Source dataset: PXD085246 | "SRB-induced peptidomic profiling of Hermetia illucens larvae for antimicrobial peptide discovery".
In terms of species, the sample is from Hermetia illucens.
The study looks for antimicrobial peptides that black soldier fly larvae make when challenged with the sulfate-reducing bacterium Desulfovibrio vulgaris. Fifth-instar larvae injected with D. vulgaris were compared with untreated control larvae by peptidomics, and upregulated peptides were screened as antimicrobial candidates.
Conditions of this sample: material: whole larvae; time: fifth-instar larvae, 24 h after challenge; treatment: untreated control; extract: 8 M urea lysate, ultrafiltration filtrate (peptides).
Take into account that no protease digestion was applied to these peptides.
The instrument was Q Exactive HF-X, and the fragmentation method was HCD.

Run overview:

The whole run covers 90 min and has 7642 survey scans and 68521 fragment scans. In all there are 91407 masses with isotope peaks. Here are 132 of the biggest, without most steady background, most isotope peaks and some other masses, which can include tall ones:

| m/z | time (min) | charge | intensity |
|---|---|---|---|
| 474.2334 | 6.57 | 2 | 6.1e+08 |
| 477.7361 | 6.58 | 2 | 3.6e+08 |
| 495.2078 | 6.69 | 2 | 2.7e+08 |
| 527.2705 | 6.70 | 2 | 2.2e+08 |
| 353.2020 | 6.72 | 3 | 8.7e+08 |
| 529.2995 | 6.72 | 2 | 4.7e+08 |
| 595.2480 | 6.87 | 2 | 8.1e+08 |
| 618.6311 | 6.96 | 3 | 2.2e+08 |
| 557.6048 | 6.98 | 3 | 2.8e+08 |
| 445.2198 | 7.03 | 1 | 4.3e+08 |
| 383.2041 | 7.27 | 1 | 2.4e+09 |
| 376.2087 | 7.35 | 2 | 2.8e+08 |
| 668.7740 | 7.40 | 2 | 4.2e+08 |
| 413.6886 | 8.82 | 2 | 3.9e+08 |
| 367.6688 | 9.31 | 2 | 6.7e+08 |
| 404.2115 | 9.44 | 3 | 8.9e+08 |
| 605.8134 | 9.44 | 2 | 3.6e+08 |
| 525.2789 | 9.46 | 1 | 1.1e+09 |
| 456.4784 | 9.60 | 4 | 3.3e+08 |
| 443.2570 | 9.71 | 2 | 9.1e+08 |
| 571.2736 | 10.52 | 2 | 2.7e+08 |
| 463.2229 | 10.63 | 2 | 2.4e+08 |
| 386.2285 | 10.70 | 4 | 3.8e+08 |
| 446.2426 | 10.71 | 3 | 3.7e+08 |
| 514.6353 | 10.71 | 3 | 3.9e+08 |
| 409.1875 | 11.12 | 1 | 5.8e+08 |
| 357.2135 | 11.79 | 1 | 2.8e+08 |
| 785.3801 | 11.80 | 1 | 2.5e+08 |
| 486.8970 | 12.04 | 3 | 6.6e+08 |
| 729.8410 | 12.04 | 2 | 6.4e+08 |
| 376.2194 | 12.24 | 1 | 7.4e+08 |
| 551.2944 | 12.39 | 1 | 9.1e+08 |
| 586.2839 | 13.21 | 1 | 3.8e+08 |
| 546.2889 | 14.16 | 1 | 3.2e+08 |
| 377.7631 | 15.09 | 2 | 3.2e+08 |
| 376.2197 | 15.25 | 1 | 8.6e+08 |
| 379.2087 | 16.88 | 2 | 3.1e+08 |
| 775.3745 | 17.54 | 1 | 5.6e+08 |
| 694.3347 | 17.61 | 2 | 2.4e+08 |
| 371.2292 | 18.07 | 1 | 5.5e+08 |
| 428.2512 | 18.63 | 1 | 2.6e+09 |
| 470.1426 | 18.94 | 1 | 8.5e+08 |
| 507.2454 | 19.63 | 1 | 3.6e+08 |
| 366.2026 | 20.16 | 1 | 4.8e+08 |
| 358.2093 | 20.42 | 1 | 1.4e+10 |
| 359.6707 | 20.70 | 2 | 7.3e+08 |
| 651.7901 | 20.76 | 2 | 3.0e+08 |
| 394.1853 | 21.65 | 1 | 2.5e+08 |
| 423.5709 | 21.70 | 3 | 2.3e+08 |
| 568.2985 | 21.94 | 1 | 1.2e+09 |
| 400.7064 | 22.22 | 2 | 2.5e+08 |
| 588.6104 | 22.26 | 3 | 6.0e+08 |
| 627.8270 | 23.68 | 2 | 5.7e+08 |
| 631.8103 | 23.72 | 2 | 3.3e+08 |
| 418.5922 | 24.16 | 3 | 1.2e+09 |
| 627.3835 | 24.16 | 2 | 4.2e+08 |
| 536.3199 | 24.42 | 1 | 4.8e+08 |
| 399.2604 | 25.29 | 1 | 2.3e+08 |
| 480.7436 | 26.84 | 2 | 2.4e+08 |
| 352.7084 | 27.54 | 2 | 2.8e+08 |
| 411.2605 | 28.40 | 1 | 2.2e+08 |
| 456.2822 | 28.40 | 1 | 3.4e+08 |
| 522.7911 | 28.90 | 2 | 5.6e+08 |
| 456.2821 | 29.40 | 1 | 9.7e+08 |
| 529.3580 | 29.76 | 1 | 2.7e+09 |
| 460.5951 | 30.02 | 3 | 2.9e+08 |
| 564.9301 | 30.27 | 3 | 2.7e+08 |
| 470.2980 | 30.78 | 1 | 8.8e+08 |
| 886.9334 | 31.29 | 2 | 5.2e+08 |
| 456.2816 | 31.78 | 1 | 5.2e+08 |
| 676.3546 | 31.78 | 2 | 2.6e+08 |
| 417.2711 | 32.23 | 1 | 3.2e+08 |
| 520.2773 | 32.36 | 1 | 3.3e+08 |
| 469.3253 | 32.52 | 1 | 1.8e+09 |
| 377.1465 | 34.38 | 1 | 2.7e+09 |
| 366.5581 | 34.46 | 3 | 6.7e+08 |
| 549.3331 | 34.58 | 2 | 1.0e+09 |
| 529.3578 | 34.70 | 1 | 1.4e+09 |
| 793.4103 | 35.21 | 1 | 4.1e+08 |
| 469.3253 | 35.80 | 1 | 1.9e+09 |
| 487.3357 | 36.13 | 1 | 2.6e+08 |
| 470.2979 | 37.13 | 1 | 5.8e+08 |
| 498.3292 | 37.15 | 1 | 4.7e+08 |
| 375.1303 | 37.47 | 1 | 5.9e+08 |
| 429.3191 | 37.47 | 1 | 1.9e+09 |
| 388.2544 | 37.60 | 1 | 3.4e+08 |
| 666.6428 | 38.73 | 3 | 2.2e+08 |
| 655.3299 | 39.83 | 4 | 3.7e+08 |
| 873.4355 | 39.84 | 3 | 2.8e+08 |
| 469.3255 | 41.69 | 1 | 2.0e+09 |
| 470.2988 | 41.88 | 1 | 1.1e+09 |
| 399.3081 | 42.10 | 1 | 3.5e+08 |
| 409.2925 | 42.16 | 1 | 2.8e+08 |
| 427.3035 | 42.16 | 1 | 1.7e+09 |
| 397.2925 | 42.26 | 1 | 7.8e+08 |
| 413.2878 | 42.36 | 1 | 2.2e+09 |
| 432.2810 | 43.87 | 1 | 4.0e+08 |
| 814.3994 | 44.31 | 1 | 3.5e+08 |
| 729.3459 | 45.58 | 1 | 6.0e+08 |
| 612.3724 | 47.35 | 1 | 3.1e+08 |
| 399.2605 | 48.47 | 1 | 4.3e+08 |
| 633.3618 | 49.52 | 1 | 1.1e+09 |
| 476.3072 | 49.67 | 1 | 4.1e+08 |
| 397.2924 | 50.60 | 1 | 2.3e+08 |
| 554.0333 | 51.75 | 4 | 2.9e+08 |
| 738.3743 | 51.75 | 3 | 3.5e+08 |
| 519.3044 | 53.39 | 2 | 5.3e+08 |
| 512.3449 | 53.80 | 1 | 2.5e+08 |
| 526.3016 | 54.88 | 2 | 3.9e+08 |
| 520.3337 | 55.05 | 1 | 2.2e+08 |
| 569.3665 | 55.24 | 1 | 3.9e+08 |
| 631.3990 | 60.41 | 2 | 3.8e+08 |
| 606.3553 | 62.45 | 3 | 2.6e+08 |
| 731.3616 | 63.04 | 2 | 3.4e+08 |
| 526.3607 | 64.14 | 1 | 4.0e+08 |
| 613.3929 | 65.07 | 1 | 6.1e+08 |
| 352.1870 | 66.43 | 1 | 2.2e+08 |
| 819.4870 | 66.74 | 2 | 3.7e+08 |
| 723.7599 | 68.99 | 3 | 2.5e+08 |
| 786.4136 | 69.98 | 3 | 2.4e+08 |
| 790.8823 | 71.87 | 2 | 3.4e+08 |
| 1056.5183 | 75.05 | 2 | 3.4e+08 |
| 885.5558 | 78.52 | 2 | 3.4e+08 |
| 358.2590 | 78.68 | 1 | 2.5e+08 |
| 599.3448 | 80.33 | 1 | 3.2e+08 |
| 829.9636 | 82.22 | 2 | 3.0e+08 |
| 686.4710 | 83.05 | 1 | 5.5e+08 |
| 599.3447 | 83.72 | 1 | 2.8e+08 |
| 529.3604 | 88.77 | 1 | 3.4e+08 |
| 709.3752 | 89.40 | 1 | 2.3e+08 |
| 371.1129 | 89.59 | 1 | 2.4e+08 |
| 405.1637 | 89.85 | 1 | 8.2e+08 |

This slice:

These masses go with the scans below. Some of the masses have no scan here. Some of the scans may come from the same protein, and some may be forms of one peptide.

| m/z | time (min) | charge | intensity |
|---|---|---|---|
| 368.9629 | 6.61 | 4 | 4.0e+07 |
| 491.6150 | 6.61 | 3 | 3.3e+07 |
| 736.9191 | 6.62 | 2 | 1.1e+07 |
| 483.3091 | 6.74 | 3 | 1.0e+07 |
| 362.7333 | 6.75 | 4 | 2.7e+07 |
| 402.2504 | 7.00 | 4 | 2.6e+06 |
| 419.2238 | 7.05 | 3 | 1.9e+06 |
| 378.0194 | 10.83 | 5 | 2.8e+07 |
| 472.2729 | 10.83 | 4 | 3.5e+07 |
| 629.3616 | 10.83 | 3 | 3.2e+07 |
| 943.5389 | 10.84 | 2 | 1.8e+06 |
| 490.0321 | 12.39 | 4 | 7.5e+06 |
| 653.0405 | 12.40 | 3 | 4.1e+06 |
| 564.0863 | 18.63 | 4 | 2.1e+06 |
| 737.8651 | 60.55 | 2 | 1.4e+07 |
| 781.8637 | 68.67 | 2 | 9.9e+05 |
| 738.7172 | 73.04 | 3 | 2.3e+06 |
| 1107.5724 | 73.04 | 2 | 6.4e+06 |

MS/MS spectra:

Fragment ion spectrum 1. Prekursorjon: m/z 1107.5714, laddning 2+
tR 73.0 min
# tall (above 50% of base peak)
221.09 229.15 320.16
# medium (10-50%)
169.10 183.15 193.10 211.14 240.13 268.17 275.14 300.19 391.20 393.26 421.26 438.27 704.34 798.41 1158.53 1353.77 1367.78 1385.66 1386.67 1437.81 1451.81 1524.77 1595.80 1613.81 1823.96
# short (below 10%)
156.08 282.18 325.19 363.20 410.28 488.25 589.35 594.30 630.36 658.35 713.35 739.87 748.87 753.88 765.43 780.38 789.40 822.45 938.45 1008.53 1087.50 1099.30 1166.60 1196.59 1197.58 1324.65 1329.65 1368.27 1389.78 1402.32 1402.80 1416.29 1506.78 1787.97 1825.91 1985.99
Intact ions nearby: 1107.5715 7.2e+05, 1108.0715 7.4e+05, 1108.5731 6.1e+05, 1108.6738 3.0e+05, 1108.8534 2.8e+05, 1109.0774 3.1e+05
Candidate: GYVAPLGGLGYSAWGHGATVAPL
Assignment confidence: 99%
Protein: Uncharacterized protein (HERILL_LOCUS4025, A0A7R8UHX9)
Fragment matches: {"169.10": "int AP", "193.10": "a2", "211.14": "y2-H2O", "221.09": "b2", "229.15": "y2", "268.17": "int VAP", "282.18": "y3-H2O", "300.19": "y3", "320.16": "b3", "325.19": "int PLGG", "363.20": "a4", "391.20": "b4", "438.27": "int PLGGL", "488.25": "b5", "630.36": "a7", "658.35": "b7", "765.43": "y8", "798.41": "y17-H2O++", "822.45": "y9", "1008.53": "y10", "1166.60": "y12", "1329.65": "y13", "1386.67": "y14", "1595.80": "y17-H2O", "1613.81": "y17", "1823.96": "y19", "1985.99": "b21"}

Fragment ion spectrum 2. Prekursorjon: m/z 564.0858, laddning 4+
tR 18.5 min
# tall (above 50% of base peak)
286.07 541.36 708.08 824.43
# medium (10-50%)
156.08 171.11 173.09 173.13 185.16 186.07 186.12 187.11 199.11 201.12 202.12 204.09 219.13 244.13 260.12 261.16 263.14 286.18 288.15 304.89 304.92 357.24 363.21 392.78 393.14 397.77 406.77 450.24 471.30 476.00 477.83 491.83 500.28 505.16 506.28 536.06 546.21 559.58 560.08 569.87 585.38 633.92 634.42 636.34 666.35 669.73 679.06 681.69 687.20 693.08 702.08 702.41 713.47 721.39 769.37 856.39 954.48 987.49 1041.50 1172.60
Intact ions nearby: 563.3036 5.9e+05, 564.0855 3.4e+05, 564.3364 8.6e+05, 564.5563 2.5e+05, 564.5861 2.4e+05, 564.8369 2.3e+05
Candidate: AKRTKKVGIVGKYGTRYGASL
Assignment confidence: 99%
Protein: 60S ribosomal protein L37a (HERILL_LOCUS2935, A0A7R8UFF5)
Fragment matches: {"171.11": "int GI", "186.12": "int GK", "201.12": "y2-H2O", "219.13": "y2", "357.24": "b6++", "397.77": "b7-H2O++", "406.77": "b7++", "491.83": "b9++", "541.36": "b10++", "559.58": "parent-H2O++++", "569.87": "b11++", "585.38": "b5", "633.92": "b12++", "634.42": "b12++ isotope", "636.34": "y12++", "666.35": "y6", "679.06": "b19+++", "708.08": "b20+++", "713.47": "b6", "721.39": "y14++", "824.43": "y8", "987.49": "y9", "1172.60": "y11"}

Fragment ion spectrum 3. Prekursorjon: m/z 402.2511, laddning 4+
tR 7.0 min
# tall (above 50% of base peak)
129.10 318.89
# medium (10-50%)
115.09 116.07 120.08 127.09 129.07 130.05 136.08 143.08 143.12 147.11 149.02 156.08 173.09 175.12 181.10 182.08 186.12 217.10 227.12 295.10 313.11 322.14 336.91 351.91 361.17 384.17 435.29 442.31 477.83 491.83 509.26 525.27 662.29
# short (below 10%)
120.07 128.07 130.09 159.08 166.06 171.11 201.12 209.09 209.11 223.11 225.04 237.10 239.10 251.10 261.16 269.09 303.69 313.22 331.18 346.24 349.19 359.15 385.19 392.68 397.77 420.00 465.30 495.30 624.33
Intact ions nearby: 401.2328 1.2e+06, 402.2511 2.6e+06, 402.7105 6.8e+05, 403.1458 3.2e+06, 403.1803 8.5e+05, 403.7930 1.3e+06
Candidate: AKRTKKVGIVGKYGT
Assignment confidence: 90%
Protein: 60S ribosomal protein L37a (HERILL_LOCUS2935, A0A7R8UFF5)
Fragment matches: {"120.07": "y1", "136.08": "imm Y", "159.08": "y2-H2O", "322.14": "y3-H2O", "397.77": "b7-H2O++", "435.29": "b8++", "491.83": "b9++", "525.27": "y5", "624.33": "y6"}

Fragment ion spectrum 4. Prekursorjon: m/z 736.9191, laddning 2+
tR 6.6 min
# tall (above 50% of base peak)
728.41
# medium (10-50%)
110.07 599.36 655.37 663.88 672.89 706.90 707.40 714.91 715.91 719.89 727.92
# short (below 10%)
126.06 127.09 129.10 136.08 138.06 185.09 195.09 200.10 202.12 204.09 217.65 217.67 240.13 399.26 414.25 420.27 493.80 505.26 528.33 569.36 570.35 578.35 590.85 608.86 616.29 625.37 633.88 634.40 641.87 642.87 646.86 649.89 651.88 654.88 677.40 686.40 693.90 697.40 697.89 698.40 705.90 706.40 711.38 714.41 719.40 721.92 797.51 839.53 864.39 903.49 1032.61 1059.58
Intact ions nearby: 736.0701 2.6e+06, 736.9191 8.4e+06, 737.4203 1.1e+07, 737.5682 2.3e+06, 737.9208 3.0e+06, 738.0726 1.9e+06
Candidate: SAVRRLRETKEQ
Assignment confidence: 99%
Protein: 60S ribosomal protein L37a (HERILL_LOCUS2935, A0A7R8UFF5)
Fragment matches: {"240.13": "b3-H2O", "414.25": "b4", "420.27": "b7++", "505.26": "y4", "570.35": "b5", "590.85": "b10-NH3++", "599.36": "b10++", "616.29": "y5-H2O", "654.88": "b11-H2O++", "655.37": "b11-NH3++", "663.88": "b11++", "727.92": "parent-H2O++", "728.41": "parent-NH3++", "839.53": "b7", "903.49": "y7", "1059.58": "y8"}

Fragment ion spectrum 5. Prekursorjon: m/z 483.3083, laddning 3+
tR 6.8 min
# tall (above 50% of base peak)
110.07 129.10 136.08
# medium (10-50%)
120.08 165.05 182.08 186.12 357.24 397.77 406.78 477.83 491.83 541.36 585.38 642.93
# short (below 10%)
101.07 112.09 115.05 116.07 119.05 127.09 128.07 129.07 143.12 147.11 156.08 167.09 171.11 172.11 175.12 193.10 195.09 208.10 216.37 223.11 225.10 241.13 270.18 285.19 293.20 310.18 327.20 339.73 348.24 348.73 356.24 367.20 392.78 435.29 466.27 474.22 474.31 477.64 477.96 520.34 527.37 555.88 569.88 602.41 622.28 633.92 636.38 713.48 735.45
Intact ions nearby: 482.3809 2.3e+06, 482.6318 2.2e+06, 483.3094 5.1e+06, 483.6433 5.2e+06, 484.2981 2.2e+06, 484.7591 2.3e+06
Compared with scan 3, the neutral mass is about 158.07 Da lighter. Shared peaks include scan 3's b8++ and b9++. Shifted by that mass: that scan's y5 to 367.20 (y3 here), y6 to 466.27 (y4 here).
Candidate: AKRTKKVGIVGKY
Assignment confidence: 99%
Protein: 60S ribosomal protein L37a (HERILL_LOCUS2935, A0A7R8UFF5)
Fragment matches: {"112.09": "imm R-NH3", "136.08": "imm Y", "182.08": "y1", "270.18": "int VGI", "285.19": "int KVG", "293.20": "b5++", "310.18": "y2", "327.20": "int GIVG", "348.24": "b6-H2O++", "348.73": "b6-NH3++", "356.24": "b3", "357.24": "b6++", "367.20": "y3", "397.77": "b7-H2O++", "406.78": "b7++", "435.29": "b8++", "466.27": "y4", "477.64": "parent-NH3+++", "491.83": "b9++", "541.36": "b10++", "569.88": "b11++", "585.38": "b5", "633.92": "b12++", "636.38": "y6", "713.48": "b6", "735.45": "y7"}

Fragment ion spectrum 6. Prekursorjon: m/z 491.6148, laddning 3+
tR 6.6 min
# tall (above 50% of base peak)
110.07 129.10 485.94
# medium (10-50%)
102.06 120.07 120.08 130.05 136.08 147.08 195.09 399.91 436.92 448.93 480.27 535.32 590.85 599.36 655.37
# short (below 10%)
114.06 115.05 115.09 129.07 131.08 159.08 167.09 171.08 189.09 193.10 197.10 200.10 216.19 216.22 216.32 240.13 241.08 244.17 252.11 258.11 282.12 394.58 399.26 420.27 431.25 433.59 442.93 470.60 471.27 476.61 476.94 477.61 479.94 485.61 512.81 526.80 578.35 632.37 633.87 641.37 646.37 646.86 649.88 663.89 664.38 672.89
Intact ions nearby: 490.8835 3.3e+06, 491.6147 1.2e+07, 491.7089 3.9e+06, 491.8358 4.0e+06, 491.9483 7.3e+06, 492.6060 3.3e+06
Same neutral mass as scan 4, in a different charge state and at about the same time. Shared peaks include scan 4's b7++, b10++ and b11++.
Candidate: SAVRRLRETKEQ
Assignment confidence: 90%
Protein: 60S ribosomal protein L37a (HERILL_LOCUS2935, A0A7R8UFF5)
Fragment matches: {"102.06": "imm E", "129.07": "y1-H2O", "130.05": "y1-NH3", "131.08": "a2", "147.08": "y1", "159.08": "b2", "240.13": "b3-H2O", "258.11": "y2-H2O", "420.27": "b7++", "485.61": "parent-H2O+++", "485.94": "parent-NH3+++", "526.80": "b9-NH3++", "535.32": "b9++", "590.85": "b10-NH3++", "599.36": "b10++", "655.37": "b11-NH3++", "663.89": "b11++", "664.38": "b11++ isotope"}

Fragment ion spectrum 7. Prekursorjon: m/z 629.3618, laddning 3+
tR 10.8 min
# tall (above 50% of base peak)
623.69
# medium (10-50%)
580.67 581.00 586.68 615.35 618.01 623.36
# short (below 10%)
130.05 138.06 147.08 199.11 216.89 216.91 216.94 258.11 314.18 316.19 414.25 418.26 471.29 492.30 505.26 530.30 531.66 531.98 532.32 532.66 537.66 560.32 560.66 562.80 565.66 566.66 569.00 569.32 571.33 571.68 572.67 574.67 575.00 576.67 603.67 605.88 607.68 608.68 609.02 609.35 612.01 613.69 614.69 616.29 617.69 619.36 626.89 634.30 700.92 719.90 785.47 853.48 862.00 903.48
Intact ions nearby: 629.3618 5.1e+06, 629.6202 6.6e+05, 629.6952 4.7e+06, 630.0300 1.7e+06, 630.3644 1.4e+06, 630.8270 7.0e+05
Against scan 4, this peptide measures about 413.24 Da heavier. The peaks in common include scan 4's y4 and y7. Shifted by that mass, divided by the ion's charge: that scan's b7++ to 626.89 (b11++ here).
Candidate: ASVRSAVRRLRETKEQ
Assignment confidence: 90%
Protein: 60S ribosomal protein L37a (HERILL_LOCUS2935, A0A7R8UFF5)
Fragment matches: {"130.05": "y1-NH3", "147.08": "y1", "258.11": "y2-H2O", "414.25": "b4", "492.30": "b9++", "505.26": "y4", "530.30": "y8++", "576.67": "y14+++", "616.29": "y5-H2O", "623.36": "parent-H2O+++", "623.69": "parent-NH3+++", "626.89": "b11++", "634.30": "y5", "862.00": "b15-NH3++", "903.48": "y7"}

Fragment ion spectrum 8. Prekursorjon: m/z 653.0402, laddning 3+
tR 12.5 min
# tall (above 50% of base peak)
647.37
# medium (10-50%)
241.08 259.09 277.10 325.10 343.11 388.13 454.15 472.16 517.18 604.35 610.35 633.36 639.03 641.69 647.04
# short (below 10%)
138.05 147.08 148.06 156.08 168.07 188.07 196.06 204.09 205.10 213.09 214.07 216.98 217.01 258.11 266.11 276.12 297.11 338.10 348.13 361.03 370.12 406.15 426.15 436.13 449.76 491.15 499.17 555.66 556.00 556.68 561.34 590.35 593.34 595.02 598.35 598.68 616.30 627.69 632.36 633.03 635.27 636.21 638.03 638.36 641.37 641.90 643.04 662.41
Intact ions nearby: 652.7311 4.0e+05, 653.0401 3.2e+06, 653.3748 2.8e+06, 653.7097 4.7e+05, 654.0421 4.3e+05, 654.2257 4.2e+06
Candidate: AASVRSAVRRLRETKEQ
Assignment confidence: 90%
Protein: 60S ribosomal protein L37a (HERILL_LOCUS2935, A0A7R8UFF5)
Fragment matches: {"147.08": "y1", "258.11": "y2-H2O", "259.09": "y2-NH3", "276.12": "y2", "449.76": "b9++", "616.30": "y5-H2O", "647.04": "parent-H2O+++", "647.37": "parent-NH3+++", "662.41": "b12++"}

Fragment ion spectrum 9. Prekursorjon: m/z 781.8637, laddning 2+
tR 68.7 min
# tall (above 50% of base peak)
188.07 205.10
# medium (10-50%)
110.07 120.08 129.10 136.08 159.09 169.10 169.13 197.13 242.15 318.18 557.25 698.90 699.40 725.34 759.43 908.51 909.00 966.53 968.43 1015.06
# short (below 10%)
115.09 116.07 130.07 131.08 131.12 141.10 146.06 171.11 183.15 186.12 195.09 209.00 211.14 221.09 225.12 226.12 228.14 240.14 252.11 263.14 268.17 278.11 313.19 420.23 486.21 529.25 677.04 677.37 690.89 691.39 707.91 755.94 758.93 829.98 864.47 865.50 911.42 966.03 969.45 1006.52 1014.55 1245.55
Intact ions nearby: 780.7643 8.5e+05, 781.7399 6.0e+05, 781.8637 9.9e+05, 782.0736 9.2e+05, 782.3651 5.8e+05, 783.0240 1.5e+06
Candidate: GHGYAAPAWGYGGLW
Assignment confidence: 99%
Protein: a variant or close relative of Uncharacterized protein (HERILL_LOCUS4025, A0A7R8UHX9)
Fragment matches: {"110.07": "imm H", "136.08": "imm Y", "159.09": "imm W", "195.09": "b2", "205.10": "y1", "228.14": "int GGL", "240.14": "int AAP", "252.11": "b3", "278.11": "int GYG", "318.18": "y2", "486.21": "b5", "529.25": "a6", "557.25": "b6", "725.34": "b8", "911.42": "b9", "968.43": "b10", "1245.55": "b13"}

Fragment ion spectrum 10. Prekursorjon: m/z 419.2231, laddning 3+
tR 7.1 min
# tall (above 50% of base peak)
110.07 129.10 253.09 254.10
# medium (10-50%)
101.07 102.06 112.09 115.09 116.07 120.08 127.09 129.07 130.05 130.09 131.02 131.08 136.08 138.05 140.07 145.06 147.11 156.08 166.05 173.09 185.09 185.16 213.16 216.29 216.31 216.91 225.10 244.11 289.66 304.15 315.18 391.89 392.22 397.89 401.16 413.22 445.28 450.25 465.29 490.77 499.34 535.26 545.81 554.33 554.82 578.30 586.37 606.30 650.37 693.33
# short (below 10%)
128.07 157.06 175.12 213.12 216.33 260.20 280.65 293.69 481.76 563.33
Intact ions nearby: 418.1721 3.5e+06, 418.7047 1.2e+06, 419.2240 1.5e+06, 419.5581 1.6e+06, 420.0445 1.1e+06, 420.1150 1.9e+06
Candidate: GTRYGASLRKM[Oxidation]
Assignment confidence: 99%
Protein: 60S ribosomal protein L37a (HERILL_LOCUS2935, A0A7R8UFF5)
Fragment matches: {"102.06": "y1-CH4SO", "112.09": "imm R-NH3", "131.08": "a2", "136.08": "imm Y", "166.05": "y1", "315.18": "b3", "397.89": "parent-CH4SO+++", "413.22": "parent-H2O+++", "450.25": "y3", "481.76": "b9++", "499.34": "y4-CH4SO", "535.26": "b5", "545.81": "b10++", "563.33": "y4", "586.37": "y5-CH4SO", "606.30": "b6", "650.37": "y5", "693.33": "b7"}

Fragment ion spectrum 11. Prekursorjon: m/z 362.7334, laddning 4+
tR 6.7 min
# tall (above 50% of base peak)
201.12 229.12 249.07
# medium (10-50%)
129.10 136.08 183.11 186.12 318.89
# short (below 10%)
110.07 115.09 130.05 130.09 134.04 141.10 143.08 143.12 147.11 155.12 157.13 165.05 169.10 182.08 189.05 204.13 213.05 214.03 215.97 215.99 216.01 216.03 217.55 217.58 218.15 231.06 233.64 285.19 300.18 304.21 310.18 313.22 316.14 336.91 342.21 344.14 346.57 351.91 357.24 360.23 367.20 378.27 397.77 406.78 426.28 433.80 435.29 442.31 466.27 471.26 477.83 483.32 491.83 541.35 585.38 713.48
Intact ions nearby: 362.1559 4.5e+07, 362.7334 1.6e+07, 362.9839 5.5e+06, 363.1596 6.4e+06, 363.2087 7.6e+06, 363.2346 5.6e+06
The same neutral mass as scan 5, at another charge and at about the same time. Shared peaks include that scan's b6++, b7++, b8++, b9++, y1, y2, y3 and y4.
Candidate: AKRTKKVGIVGKY
Assignment confidence: 90%
Protein: 60S ribosomal protein L37a (HERILL_LOCUS2935, A0A7R8UFF5)
Fragment matches: {"136.08": "imm Y", "182.08": "y1", "183.11": "b2-NH3", "233.64": "y4++", "310.18": "y2", "357.24": "b6++", "367.20": "y3", "397.77": "b7-H2O++", "406.78": "b7++", "426.28": "b8-H2O++", "435.29": "b8++", "466.27": "y4", "491.83": "b9++", "585.38": "b5", "713.48": "b6"}

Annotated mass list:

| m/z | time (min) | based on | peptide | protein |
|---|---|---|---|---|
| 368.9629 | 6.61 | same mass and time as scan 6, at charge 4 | SAVRRLRETKEQ | 60S ribosomal protein L37a (A0A7R8UFF5) |
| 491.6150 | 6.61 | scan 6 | SAVRRLRETKEQ | 60S ribosomal protein L37a (A0A7R8UFF5) |
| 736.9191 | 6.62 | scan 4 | SAVRRLRETKEQ | 60S ribosomal protein L37a (A0A7R8UFF5) |
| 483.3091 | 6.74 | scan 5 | AKRTKKVGIVGKY | 60S ribosomal protein L37a (A0A7R8UFF5) |
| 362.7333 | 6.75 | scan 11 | AKRTKKVGIVGKY | 60S ribosomal protein L37a (A0A7R8UFF5) |
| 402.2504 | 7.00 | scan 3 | AKRTKKVGIVGKYGT | 60S ribosomal protein L37a (A0A7R8UFF5) |
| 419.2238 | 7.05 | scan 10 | GTRYGASLRKM[Oxidation] | 60S ribosomal protein L37a (A0A7R8UFF5) |
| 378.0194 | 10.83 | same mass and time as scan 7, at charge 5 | ASVRSAVRRLRETKEQ | 60S ribosomal protein L37a (A0A7R8UFF5) |
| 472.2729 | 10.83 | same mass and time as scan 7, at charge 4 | ASVRSAVRRLRETKEQ | 60S ribosomal protein L37a (A0A7R8UFF5) |
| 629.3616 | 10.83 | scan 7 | ASVRSAVRRLRETKEQ | 60S ribosomal protein L37a (A0A7R8UFF5) |
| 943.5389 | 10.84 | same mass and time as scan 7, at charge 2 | ASVRSAVRRLRETKEQ | 60S ribosomal protein L37a (A0A7R8UFF5) |
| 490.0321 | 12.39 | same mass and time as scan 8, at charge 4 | AASVRSAVRRLRETKEQ | 60S ribosomal protein L37a (A0A7R8UFF5) |
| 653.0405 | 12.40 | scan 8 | AASVRSAVRRLRETKEQ | 60S ribosomal protein L37a (A0A7R8UFF5) |
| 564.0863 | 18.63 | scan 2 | AKRTKKVGIVGKYGTRYGASL | 60S ribosomal protein L37a (A0A7R8UFF5) |
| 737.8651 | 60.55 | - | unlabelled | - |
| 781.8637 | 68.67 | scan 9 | GHGYAAPAWGYGGLW | a variant or close relative of Uncharacterized protein (A0A7R8UHX9) |
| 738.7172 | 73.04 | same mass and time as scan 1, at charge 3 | GYVAPLGGLGYSAWGHGATVAPL | Uncharacterized protein (A0A7R8UHX9) |
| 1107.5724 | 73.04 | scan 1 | GYVAPLGGLGYSAWGHGATVAPL | Uncharacterized protein (A0A7R8UHX9) |

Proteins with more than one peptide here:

- Scans 1 and 9: 2 peptides of Uncharacterized protein (HERILL_LOCUS4025, A0A7R8UHX9) or of its close relatives.
- Scans 2, 3, 4, 5, 6, 7, 8, 10 and 11: 7 peptides of 60S ribosomal protein L37a (HERILL_LOCUS2935, A0A7R8UFF5). These scans cover residues 2-25 and 76-92 of its 92 residues.